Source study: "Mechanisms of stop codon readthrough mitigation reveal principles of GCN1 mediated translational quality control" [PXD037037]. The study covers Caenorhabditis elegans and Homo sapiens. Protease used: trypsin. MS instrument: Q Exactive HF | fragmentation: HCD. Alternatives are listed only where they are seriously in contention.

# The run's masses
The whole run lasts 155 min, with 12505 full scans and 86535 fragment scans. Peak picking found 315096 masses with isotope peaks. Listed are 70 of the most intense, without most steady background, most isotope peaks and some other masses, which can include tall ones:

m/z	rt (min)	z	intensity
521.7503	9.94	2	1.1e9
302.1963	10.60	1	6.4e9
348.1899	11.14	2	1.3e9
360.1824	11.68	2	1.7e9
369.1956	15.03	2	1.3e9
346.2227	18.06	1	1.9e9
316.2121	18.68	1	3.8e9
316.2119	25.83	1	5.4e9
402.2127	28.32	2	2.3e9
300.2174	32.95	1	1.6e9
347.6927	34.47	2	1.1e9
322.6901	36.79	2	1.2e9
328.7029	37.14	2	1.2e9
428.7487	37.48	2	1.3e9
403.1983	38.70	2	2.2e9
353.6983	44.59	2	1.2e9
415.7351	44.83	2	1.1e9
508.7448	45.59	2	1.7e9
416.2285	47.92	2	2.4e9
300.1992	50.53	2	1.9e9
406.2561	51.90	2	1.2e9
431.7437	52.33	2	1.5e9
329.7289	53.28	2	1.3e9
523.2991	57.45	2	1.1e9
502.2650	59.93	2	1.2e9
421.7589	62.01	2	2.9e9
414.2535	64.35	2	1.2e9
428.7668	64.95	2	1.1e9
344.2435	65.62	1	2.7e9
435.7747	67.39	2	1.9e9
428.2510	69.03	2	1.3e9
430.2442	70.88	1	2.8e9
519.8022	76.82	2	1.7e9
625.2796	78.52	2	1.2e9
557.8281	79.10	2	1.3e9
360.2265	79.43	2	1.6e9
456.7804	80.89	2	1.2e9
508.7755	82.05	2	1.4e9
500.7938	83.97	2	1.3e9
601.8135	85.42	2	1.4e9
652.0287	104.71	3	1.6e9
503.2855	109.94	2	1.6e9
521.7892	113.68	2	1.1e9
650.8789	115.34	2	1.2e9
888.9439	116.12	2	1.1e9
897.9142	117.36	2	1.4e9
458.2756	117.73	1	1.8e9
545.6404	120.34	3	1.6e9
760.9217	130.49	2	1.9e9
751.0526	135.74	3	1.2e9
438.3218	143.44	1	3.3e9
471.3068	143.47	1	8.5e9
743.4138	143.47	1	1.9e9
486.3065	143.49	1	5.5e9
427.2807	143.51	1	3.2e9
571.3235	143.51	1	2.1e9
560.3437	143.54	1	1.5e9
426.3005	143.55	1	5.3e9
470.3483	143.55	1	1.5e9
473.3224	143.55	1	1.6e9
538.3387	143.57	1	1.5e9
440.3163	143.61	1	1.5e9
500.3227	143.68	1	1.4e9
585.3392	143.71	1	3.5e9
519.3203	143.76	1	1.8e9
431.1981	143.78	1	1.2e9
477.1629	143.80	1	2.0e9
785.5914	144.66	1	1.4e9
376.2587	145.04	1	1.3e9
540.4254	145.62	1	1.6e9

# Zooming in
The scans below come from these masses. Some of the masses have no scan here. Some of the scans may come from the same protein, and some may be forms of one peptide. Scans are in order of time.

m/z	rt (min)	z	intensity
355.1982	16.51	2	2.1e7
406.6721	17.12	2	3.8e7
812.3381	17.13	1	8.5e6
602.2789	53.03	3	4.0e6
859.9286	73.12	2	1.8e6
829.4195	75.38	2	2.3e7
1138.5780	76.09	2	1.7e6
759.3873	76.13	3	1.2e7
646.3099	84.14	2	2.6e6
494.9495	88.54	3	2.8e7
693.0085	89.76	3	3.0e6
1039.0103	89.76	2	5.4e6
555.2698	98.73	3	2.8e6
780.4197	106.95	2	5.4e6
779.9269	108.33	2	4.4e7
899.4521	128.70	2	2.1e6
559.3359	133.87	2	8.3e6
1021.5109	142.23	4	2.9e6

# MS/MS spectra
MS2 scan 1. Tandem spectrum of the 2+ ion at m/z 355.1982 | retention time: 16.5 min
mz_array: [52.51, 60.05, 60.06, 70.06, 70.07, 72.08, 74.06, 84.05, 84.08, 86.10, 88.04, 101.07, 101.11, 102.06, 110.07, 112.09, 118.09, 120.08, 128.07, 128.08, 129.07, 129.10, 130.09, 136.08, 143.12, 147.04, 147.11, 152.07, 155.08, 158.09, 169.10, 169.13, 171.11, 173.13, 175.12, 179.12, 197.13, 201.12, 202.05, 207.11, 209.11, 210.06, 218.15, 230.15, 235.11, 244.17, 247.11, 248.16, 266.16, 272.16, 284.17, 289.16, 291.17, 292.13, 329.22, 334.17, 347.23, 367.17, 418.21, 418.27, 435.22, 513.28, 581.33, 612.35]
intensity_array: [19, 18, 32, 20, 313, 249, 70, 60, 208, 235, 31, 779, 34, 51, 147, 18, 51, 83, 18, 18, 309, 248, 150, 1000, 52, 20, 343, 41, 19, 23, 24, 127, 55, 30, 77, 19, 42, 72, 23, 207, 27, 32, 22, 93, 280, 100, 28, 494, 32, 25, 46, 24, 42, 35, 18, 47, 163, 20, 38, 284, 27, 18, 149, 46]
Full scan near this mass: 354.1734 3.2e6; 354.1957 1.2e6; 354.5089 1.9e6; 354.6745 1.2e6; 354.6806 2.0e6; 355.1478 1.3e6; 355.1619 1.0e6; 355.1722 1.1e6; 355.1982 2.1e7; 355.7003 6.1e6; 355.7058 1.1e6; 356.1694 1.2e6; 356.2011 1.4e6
Labelled peaks:
  147.11 y1
  248.16 y2
  347.23 y3
  418.27 y4
  581.33 y5
  291.17 y5^2
  129.07 b2
  292.13 b3
  129.10 y1-18
  130.09 y1-17
  230.15 y2-18
  329.22 y3-18
  201.12 y4-17^2
  101.07 a2
  143.12 AV-28 internal
  171.11 AV internal
  207.11 AY-28 internal
  235.11 AY internal
  272.16 AVT internal
  334.17 YAV internal
  435.22 YAVT internal
  72.08 Imm-V
  74.06 Imm-T
  84.08 Imm-K-17
  101.11 Imm-K
  136.08 Imm-Y
Shortlist: {"GAYAVTK": "medium"}
Protein: SCP2 domain-containing protein (dhs-28, Q21481), if the peptide is right

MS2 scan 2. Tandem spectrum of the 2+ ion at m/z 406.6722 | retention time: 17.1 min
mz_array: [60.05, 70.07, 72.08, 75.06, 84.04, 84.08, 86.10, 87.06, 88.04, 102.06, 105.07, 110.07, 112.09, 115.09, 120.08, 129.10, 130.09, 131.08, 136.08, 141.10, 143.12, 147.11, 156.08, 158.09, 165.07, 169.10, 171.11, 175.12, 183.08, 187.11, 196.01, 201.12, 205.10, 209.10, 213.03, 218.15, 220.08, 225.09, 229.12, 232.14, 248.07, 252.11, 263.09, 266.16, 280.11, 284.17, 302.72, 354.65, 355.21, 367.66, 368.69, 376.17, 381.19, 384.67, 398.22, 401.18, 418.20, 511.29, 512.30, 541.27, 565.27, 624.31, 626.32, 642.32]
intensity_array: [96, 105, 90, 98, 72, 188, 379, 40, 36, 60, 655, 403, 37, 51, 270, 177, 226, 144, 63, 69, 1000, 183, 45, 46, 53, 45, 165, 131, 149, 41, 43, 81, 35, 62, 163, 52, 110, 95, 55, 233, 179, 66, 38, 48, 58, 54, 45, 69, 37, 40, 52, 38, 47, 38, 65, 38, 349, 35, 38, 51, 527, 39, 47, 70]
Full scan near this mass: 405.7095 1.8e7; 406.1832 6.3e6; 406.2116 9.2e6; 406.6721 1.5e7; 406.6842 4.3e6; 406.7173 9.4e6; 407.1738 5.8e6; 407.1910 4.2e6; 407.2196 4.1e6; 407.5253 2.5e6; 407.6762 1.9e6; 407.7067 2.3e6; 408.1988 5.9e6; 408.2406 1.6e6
Labelled peaks:
  175.12 y1
  232.14 y2
  418.20 y4
  565.27 y5
  248.07 b2
  158.09 y1-17
  401.18 y4-17
  60.05 a1
  220.08 a2
  84.04 Imm-E-18
  102.06 Imm-E
  112.09 Imm-R-17
  120.08 Imm-F
Shortlist: {"SC(cam)FGEGR": "fairly high"}
Protein: MARVEL domain-containing protein (CELE_M60.4, H2KZR1)

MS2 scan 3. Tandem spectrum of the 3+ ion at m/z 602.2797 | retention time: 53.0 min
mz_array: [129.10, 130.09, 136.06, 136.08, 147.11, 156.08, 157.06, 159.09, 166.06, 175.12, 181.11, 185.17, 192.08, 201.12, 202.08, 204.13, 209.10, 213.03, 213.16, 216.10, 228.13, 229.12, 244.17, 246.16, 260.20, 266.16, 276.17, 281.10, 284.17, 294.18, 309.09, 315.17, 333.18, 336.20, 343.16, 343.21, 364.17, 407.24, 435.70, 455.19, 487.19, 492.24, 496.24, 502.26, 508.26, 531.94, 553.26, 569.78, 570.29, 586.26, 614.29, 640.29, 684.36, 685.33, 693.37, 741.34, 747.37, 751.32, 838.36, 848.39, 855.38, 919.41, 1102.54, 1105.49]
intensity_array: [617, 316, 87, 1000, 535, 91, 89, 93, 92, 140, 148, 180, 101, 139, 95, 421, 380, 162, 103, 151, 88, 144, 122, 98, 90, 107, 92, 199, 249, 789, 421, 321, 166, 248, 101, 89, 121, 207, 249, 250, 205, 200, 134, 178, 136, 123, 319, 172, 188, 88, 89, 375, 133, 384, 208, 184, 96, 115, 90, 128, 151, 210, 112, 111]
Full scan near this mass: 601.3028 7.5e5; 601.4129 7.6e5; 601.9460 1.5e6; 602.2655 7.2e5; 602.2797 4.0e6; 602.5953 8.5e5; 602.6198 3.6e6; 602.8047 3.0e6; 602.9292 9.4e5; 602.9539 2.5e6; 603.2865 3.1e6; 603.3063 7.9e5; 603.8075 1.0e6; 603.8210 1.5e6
Labelled peaks:
  147.11 y1
  204.13 y2
  333.18 y3
  496.24 y4
  553.26 y5
  640.29 y6
  741.34 y7
  855.38 y8
  336.20 b3
  407.24 b4
  685.33 b6
  848.39 b7
  129.10 y1-18
  130.09 y1-17
  315.17 y3-18
  838.36 y8-17
  487.19 HAYD internal
  136.08 Imm-Y
Shortlist: {"VVHAYDYTNTSGYEGK at M+1": "high"}
Protein: Flavin-containing monooxygenase (fmo-4, G5EDG8)

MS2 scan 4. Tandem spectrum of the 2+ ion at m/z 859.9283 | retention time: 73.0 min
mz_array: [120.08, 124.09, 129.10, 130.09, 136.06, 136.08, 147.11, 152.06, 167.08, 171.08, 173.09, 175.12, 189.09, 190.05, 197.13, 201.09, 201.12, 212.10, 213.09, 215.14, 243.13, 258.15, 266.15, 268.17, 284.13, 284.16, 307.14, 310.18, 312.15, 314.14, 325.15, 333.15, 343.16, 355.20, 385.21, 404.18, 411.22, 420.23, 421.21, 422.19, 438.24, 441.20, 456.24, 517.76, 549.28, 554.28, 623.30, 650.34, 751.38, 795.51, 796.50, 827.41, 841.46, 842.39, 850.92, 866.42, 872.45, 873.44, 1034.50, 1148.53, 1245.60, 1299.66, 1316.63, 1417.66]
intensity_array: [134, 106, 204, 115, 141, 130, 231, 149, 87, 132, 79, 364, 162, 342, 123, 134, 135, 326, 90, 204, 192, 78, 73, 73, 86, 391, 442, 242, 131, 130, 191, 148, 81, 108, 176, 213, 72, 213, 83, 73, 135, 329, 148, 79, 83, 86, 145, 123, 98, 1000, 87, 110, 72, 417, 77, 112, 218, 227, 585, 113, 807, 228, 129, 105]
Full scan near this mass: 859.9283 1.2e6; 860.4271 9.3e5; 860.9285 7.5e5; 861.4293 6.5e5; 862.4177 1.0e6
Labelled peaks:
  147.11 y1
  650.34 y6
  751.38 y7
  866.42 y8
  1034.50 y10
  517.76 y10^2
  1148.53 y11
  1245.60 y12
  623.30 y12^2
  1316.63 y13
  1417.66 y14
  189.09 b2
  129.10 y1-18
  130.09 y1-17
  171.08 b2-18
  284.16 b3-18
  385.21 b4-18
  456.24 b5-18
  850.92 prec-18^2
Shortlist: {"TSLTAPNPADTSDVTTK": "high"}
Protein: Ankyrin repeat and KH domain-containing protein mask-1 (mask-1, Q21920)

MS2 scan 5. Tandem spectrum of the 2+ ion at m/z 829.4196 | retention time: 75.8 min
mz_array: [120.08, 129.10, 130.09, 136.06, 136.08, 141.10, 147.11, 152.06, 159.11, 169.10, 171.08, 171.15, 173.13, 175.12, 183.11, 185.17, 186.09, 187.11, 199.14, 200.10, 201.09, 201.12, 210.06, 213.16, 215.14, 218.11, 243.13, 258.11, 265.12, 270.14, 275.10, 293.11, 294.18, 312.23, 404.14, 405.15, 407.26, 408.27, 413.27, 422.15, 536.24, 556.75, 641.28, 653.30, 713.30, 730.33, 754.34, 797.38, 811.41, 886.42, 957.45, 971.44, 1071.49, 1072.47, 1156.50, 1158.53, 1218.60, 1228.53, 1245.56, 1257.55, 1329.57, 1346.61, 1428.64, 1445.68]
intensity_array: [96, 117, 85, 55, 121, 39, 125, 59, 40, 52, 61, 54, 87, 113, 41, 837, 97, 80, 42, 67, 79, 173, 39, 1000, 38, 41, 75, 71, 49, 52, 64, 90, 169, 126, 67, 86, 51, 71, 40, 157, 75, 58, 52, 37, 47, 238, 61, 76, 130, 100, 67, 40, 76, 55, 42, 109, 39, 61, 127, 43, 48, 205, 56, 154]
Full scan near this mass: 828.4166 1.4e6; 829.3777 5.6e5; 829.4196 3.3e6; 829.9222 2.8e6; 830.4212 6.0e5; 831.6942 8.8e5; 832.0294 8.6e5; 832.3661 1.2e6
Labelled peaks:
  218.11 y2
  536.24 y5
  730.33 y7
  886.42 y9
  957.45 y10
  1071.49 y11
  1158.53 y12
  1245.56 y13
  1346.61 y14
  1445.68 y15
  213.16 b2
  312.23 b3
  413.27 b4
  200.10 y2-18
  201.09 y2-17
  258.11 y3-17
  713.30 y7-17
  1228.53 y13-17
  1329.57 y14-17
  1428.64 y15-17
  1218.60 b13-18
  185.17 a2
  171.15 VV-28 internal
  173.13 VT-28 internal
  183.11 VT-18 internal
  186.09 NA internal
  199.14 VV internal
  201.12 VT internal
  120.08 Imm-F
Shortlist: {"IVVTSSNAGVHGNFGQA": "high"}
Protein: SCP2 domain-containing protein (dhs-28, Q21481)

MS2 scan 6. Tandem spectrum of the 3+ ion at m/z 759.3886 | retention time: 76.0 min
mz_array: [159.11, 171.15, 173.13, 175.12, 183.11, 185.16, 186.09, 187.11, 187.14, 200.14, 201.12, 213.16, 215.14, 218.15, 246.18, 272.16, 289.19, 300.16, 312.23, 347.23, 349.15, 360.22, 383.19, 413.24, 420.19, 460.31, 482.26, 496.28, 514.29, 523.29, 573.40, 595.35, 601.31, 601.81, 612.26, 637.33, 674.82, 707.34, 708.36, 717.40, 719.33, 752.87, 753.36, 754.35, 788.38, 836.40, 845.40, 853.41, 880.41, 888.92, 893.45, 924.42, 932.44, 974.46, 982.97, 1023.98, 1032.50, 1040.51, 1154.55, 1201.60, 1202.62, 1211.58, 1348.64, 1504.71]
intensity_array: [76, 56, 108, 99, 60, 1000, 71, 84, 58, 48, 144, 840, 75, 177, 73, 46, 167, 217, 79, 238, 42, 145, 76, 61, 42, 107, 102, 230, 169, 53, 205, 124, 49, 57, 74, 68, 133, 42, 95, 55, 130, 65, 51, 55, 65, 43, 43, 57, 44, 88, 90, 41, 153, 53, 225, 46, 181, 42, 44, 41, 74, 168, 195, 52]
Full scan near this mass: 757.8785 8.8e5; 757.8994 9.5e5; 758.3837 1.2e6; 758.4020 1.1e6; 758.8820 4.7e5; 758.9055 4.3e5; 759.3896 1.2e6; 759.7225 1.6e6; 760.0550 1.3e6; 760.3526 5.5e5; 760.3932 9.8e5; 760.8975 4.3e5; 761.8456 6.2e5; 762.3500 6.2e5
Compared with scan 5, this peptide measures about 618.32 Da heavier. Shared peaks include scan 5's b2 and b3. Shifted by that mass: that scan's y5 to 1154.55 (y11 here), y7 to 1348.64 (y13 here), y9 to 1504.71 (y15 here).
Labelled peaks:
  218.15 y2
  289.19 y3
  360.22 y4
  523.29 y5
  637.33 y6
  708.36 y7
  893.45 y9
  1040.51 y10
  1154.55 y11
  1211.58 y12
  1348.64 y13
  674.82 y13^2
  1504.71 y15
  752.87 y15^2
  788.38 y16^2
  845.40 y17^2
  888.92 y18^2
  932.44 y19^2
  982.97 y20^2
  1032.50 y21^2
  213.16 b2
  312.23 b3
  200.14 y2-18
  201.12 y2-17
  272.16 y3-17
  880.41 y18-17^2
  974.46 y20-17^2
  1023.98 y21-17^2
  185.16 a2
  186.09 NA internal
  349.15 ANY internal
  420.19 ANYA internal
Shortlist: {"IVVTSSNAGVHGNFGQANYAAAK": "high"}
Protein: SCP2 domain-containing protein (dhs-28, Q21481)

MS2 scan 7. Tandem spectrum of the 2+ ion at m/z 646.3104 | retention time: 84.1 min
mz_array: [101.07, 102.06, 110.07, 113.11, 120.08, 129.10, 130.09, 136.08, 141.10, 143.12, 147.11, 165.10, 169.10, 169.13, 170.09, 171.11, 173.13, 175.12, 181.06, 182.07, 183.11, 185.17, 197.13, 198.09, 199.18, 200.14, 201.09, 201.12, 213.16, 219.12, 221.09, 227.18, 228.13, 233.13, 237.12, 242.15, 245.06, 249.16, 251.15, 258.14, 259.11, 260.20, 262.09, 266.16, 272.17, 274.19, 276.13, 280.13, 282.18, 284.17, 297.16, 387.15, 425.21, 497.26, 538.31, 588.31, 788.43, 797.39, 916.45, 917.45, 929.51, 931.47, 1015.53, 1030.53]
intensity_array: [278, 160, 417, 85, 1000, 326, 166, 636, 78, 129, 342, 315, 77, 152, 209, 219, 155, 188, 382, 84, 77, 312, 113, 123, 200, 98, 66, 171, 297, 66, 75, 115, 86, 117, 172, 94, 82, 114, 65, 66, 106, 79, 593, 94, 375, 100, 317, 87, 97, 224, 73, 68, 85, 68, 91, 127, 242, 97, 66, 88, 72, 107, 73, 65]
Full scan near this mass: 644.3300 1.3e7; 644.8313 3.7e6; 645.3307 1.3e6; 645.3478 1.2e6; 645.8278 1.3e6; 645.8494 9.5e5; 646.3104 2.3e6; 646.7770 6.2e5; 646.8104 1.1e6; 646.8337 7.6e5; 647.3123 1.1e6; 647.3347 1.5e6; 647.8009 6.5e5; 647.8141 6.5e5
Labelled peaks:
  280.13 y2
  931.47 y8
  1030.53 y9
  262.09 b2
  198.09 b2-64
  245.06 b2-17
  297.16 b3-64
  425.21 SVTH internal
  110.07 Imm-H
  120.08 Imm-F
Shortlist: {"NM(ox)VSVTHLNNF": "medium", "M(ox)NLDLPRC(cam)EK": "very low"}
More than one sequence is compatible with the scan.
Protein: Epithelial membrane protein 2 (C10A4.9, H8W3X0), if the peptide is right

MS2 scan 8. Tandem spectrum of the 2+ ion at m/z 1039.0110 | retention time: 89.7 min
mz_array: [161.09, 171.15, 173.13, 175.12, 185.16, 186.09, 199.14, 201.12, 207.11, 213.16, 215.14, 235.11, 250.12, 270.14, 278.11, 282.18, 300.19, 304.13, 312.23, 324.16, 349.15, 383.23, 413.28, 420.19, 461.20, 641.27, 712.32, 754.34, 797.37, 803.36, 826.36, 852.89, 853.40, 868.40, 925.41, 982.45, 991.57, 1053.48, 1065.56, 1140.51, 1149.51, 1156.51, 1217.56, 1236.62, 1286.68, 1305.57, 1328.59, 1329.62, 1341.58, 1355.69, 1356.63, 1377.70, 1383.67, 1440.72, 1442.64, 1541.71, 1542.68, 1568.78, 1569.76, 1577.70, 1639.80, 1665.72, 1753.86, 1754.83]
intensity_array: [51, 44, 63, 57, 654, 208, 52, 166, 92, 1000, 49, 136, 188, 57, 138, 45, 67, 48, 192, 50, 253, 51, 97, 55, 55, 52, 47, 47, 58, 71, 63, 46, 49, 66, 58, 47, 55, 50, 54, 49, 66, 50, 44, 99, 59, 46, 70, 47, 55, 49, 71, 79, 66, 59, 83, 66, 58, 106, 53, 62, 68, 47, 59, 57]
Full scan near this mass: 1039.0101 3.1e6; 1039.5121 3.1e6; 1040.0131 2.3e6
Against scan 6, the neutral mass is about 199.14 Da lighter. Shared peaks include scan 6's b2 and b3. Shifted by that mass: that scan's y4 to 161.09 (y2 here), y5 to 324.16 (y3 here), y13 to 1149.51 (y11 here), y15 to 1305.57 (y13 here).
Labelled peaks:
  161.09 y2
  324.16 y3
  1149.51 y11
  1305.57 y13
  1577.70 y16
  982.45 y20^2
  213.16 b2
  312.23 b3
  413.28 b4
  1065.56 b11
  1236.62 b13
  1440.72 b15
  1568.78 b16
  1639.80 b17
  1753.86 b18
  420.19 y4-18
  185.16 a2
  171.15 VV-28 internal
  173.13 VT-28 internal
  186.09 NA internal
  199.14 VV internal
  201.12 VT internal
  207.11 YA-28 internal
  235.11 YA internal
  250.12 NY-28 internal
  278.11 NY internal
  282.18 VVT-18 internal
  300.19 VVT internal
  349.15 ANY internal
Shortlist: {"IVVTSSNAGVHGNFGQANYAA": "high"}
Protein: SCP2 domain-containing protein (dhs-28, Q21481)

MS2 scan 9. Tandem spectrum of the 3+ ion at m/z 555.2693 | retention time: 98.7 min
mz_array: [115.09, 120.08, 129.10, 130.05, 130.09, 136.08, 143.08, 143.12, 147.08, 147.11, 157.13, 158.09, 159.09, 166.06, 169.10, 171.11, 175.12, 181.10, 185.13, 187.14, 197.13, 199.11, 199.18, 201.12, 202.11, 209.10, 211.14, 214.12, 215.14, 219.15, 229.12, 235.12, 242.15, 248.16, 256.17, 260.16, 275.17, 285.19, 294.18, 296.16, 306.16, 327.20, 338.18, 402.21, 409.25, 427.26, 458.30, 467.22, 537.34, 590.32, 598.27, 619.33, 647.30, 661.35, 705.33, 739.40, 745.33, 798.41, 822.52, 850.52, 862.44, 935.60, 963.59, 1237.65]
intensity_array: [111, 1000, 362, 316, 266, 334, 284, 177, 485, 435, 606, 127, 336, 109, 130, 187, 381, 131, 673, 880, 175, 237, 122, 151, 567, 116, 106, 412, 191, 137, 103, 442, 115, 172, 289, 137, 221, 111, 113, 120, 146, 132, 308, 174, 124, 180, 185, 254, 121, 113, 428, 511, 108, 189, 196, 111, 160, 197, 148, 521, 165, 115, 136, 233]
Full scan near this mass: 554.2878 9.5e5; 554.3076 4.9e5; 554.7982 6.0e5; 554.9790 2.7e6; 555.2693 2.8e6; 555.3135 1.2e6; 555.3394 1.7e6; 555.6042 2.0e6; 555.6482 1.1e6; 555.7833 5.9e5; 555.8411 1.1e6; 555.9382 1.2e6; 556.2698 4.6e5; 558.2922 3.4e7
Labelled peaks:
  175.12 y1
  338.18 y2
  467.22 y3
  598.27 y4
  745.33 y5
  215.14 b2
  158.09 y1-17
  197.13 b2-18
  294.18 b3-18
  187.14 a2
  242.15 AVA internal
  306.16 PHA internal
  120.08 Imm-F
  136.08 Imm-Y
Shortlist: {"TIPHAVANDFMEYR": "fairly high"}
Protein: Flavin-containing monooxygenase (fmo-4, G5EDG8)

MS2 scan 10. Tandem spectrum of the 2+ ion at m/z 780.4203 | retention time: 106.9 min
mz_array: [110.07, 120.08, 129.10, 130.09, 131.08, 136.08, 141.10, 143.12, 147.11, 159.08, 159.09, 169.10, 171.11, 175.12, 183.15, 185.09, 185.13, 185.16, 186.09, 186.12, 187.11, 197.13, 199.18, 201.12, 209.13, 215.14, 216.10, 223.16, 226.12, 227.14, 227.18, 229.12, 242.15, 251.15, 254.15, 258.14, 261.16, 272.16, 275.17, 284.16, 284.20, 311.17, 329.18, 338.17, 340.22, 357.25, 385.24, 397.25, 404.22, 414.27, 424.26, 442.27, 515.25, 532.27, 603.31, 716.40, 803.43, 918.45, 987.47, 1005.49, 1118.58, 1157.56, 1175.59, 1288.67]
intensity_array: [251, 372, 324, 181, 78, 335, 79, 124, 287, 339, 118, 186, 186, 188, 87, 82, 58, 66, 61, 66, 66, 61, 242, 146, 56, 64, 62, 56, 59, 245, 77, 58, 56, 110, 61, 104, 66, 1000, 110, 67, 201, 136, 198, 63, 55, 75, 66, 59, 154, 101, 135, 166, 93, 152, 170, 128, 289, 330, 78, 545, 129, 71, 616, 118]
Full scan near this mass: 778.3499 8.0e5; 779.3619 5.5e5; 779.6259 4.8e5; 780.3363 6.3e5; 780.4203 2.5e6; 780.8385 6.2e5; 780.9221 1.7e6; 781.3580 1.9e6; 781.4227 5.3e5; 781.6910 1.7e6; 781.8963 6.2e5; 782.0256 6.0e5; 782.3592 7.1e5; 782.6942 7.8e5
Labelled peaks:
  147.11 y1
  275.17 y3
  404.22 y4
  532.27 y5
  603.31 y6
  716.40 y7
  803.43 y8
  918.45 y9
  1005.49 y10
  1118.58 y11
  1175.59 y12
  1288.67 y13
  159.08 b2
  272.16 b3
  385.24 b4
  442.27 b5
  129.10 y1-18
  130.09 y1-17
  201.12 y2-17
  258.14 y3-17
  515.25 y5-17
  987.47 y10-18
  254.15 b3-18
  424.26 b5-18
  131.08 a2
  357.25 a4
  414.27 a5
  143.12 IG-28 internal
  171.11 IG internal
  185.13 AL internal
  199.18 LI-28 internal
  227.18 LI internal
  284.20 LIG internal
Shortlist: {"SALIGLSN(deam)SLAQEGAK": "high"}
Protein: SCP2 domain-containing protein (dhs-28, Q21481)

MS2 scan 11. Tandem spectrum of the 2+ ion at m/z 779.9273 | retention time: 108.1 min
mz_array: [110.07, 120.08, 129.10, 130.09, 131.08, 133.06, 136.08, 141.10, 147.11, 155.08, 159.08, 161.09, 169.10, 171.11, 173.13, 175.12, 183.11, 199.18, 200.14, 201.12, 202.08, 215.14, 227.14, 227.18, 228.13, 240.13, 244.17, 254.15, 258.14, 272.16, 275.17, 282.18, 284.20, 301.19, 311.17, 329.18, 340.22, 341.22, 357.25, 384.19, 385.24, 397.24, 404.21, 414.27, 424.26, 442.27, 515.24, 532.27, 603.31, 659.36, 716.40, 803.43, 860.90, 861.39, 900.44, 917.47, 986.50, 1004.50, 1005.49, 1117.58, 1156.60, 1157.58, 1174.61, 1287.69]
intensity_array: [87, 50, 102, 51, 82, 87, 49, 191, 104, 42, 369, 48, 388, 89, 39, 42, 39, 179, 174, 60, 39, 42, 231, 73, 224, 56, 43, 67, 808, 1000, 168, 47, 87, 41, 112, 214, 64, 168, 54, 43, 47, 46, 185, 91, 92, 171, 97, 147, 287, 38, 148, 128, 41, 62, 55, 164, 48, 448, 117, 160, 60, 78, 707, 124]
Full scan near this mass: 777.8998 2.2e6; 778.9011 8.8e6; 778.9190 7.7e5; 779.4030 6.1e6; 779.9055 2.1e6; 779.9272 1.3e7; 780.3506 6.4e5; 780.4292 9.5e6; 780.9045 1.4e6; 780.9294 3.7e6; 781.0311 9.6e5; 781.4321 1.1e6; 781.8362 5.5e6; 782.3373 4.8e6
Relative to scan 10, the neutral mass is about 0.99 Da lighter. Shared peaks include that scan's b5, y1, y3, y4, y5, y6, y7 and y8. Shifted by that mass: that scan's y9 to 917.47, y10 to 1004.50, y11 to 1117.58, y12 to 1174.61, y13 to 1287.69.
Labelled peaks:
  147.11 y1
  275.17 y3
  404.21 y4
  532.27 y5
  603.31 y6
  716.40 y7
  803.43 y8
  917.47 y9
  1004.50 y10
  1117.58 y11
  1174.61 y12
  1287.69 y13
  159.08 b2
  272.16 b3
  385.24 b4
  442.27 b5
  129.10 y1-18
  130.09 y1-17
  200.14 y2-18
  201.12 y2-17
  258.14 y3-17
  515.24 y5-17
  900.44 y9-17
  1156.60 y12-18
  1157.58 y12-17
  254.15 b3-18
  424.26 b5-18
  131.08 a2
  244.17 a3
  357.25 a4
  414.27 a5
  171.11 IG internal
  199.18 LI-28 internal
  202.08 SN internal
  227.18 LI internal
  284.20 LIG internal
Shortlist: {"SALIGLSNSLAQEGAK": "high"}
Protein: SCP2 domain-containing protein (dhs-28, Q21481)

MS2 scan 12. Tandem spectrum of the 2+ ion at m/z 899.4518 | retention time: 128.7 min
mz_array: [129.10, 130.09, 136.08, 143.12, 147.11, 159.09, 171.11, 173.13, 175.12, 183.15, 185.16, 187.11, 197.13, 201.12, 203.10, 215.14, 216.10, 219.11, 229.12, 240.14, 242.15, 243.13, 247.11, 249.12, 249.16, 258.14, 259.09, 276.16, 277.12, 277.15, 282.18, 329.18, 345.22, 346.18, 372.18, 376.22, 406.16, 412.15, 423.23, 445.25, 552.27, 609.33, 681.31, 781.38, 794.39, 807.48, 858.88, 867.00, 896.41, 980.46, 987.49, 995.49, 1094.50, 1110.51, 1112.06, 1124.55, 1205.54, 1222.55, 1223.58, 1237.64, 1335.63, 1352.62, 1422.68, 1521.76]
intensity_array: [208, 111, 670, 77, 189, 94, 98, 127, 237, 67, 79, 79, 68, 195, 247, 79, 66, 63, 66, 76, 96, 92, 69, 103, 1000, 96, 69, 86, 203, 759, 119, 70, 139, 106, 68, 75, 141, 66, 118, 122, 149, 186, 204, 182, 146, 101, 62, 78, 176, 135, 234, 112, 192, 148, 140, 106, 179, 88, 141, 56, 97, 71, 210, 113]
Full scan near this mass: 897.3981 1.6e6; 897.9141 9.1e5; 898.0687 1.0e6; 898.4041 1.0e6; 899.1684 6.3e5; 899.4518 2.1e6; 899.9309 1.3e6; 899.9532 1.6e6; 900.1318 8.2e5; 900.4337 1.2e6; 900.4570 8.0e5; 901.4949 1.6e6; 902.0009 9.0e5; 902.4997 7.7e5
Labelled peaks:
  147.11 y1
  276.16 y2
  423.23 y3
  552.27 y4
  681.31 y5
  794.39 y6
  980.46 y8
  1094.50 y9
  1222.55 y10
  1335.63 y11
  1422.68 y12
  1521.76 y13
  277.15 b2
  376.22 b3
  129.10 y1-18
  130.09 y1-17
  258.14 y2-18
  1205.54 y10-17
  445.25 b4-18
  987.49 b9-17
  249.16 a2
  173.13 SL-28 internal
  187.11 VS internal
  201.12 SL internal
  215.14 EI-28 internal
  242.15 LQ internal
  243.13 EI internal
  249.12 EF-28 internal
  259.09 EE internal
  277.12 EF internal
  329.18 SLQ internal
  372.18 EIE internal
  406.16 EEF internal
  136.08 Imm-Y
Shortlist: {"YIVSLQNGEIEEFEK": "high"}
Protein: Flavin-containing monooxygenase (fmo-4, G5EDG8)
Further peaks fit a co-eluting peptide: AVFEELDVDGDGYITR, charge 2, m/z 899.93; its peaks: b2 171.11, y1 175.12, y5 609.33, y7 781.38, y8 896.41, y9 995.49, y10 1110.51

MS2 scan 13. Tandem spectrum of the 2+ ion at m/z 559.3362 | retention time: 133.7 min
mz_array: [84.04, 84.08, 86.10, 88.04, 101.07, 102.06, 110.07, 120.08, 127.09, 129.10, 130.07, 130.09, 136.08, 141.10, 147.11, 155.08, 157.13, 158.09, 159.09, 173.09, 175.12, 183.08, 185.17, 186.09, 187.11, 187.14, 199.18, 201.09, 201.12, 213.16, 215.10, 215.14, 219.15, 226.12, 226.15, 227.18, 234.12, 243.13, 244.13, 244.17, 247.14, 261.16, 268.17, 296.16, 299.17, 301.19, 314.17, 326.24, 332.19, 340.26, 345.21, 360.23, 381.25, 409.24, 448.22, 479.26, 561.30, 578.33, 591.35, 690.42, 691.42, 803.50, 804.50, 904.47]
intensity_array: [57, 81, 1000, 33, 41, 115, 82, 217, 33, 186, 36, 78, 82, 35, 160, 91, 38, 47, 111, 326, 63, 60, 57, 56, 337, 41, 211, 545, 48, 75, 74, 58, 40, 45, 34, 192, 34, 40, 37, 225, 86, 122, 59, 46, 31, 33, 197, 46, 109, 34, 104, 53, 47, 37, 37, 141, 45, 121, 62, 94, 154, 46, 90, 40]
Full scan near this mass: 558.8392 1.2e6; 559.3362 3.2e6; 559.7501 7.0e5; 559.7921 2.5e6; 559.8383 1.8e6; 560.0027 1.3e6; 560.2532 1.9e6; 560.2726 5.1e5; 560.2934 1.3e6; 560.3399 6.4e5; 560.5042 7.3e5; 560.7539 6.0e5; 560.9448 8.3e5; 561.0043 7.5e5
Labelled peaks:
  147.11 y1
  261.16 y2
  332.19 y3
  479.26 y4
  578.33 y5
  691.42 y6
  804.50 y7
  201.09 b2
  314.17 b3
  129.10 y1-18
  130.09 y1-17
  244.13 y2-17
  561.30 y5-17
  183.08 b2-18
  296.16 b3-18
  102.06 a1
  173.09 a2
  158.09 AN-28 internal
  185.17 LV-28 internal
  186.09 AN internal
  199.18 II-28 internal
  213.16 LV internal
  219.15 VF-28 internal
  227.18 II internal
  247.14 VF internal
  326.24 ILV internal
  340.26 IIL internal
  360.23 LVF internal
  84.04 Imm-E-18
  84.08 Imm-K-17
  86.10 Imm-L/I
  120.08 Imm-F
Shortlist: {"EAIILVFANK": "high"}
Protein: ADP-ribosylation factor 6 (arf-6, Q9U2S4)

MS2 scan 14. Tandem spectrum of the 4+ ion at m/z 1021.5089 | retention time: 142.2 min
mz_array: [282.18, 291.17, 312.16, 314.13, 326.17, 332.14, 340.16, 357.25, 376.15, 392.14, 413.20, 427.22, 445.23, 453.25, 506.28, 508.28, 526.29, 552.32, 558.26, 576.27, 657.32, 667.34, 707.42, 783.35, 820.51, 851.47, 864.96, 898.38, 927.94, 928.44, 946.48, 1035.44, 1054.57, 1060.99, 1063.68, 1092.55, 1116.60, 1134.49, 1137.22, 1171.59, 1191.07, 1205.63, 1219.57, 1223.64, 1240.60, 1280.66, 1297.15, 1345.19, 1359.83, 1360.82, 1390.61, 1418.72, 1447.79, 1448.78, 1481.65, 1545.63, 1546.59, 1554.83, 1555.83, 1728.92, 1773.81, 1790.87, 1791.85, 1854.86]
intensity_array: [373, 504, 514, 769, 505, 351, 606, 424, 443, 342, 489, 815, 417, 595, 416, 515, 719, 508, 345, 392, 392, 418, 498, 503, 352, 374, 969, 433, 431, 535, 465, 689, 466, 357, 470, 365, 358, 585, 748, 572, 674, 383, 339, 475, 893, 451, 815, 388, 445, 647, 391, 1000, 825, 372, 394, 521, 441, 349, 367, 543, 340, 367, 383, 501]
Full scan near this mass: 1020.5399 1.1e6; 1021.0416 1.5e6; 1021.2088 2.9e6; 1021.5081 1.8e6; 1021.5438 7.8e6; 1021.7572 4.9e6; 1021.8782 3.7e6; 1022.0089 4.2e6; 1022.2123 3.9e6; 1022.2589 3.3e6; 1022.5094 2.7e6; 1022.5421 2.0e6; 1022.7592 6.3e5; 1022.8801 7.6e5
Labelled peaks:
  291.17 y3
  783.35 y7
  898.38 y8
  1035.44 y9
  1134.49 y10
  1545.63 y13
  1854.86 y16
  927.94 y16^2
  445.23 b4
  1481.65 y13-64
  326.17 b3-18
  427.22 b4-18
  526.29 b5-18
  657.32 b6-18
  314.13 TET-18 internal
  332.14 TET internal
  340.16 PQN internal
  376.15 PDY internal
  453.25 PQNL internal
  576.27 PDYVT internal
  667.34 PQNLVD internal
  928.44 y16^2+i
Shortlist: {"LTETVMPQNLVDALKPDYVTPLVTYM(ox)VHDSFEESGK": "low"}
Protein: SCP2 domain-containing protein (dhs-28, Q21481), if the peptide is right

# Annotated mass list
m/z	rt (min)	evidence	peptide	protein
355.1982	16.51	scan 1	GAYAVTK (uncertain)	dhs-28, if the peptide is right
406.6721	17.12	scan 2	SC(cam)FGEGR	MARVEL domain-containing protein (H2KZR1)
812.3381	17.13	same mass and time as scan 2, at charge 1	SC(cam)FGEGR	MARVEL domain-containing protein (H2KZR1)
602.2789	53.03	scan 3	VVHAYDYTNTSGYEGK at M+1	fmo-4
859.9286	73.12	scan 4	TSLTAPNPADTSDVTTK	mask-1
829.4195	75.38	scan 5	IVVTSSNAGVHGNFGQA	dhs-28
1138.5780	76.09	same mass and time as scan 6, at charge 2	IVVTSSNAGVHGNFGQANYAAAK	dhs-28
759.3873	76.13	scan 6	IVVTSSNAGVHGNFGQANYAAAK	dhs-28
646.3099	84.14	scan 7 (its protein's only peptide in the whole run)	NM(ox)VSVTHLNNF (uncertain)	C10A4.9, if the peptide is right (rests on one peptide)
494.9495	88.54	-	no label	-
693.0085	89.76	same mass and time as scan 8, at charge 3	IVVTSSNAGVHGNFGQANYAA	dhs-28
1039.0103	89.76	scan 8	IVVTSSNAGVHGNFGQANYAA	dhs-28
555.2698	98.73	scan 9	TIPHAVANDFMEYR	fmo-4
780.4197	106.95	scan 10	SALIGLSN(deam)SLAQEGAK	dhs-28
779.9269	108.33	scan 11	SALIGLSNSLAQEGAK	dhs-28
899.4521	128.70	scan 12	YIVSLQNGEIEEFEK	fmo-4
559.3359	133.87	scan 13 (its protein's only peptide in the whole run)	EAIILVFANK	arf-6 (rests on one peptide)
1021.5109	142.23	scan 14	LTETVMPQNLVDALKPDYVTPLVTYM(ox)VHDSFEESGK (uncertain)	dhs-28, if the peptide is right

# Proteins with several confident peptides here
- Scans 3, 9 and 12: 3 peptides of Flavin-containing monooxygenase (fmo-4, G5EDG8). These scans cover residues 119-133, 159-174 and 235-248 of its 568 residues.
- Scans 5, 6, 8, 10 and 11: 4 peptides of SCP2 domain-containing protein (dhs-28, Q21481). These scans cover residues 144-182 of its 436 residues. Scans 1 and 14 may belong here too.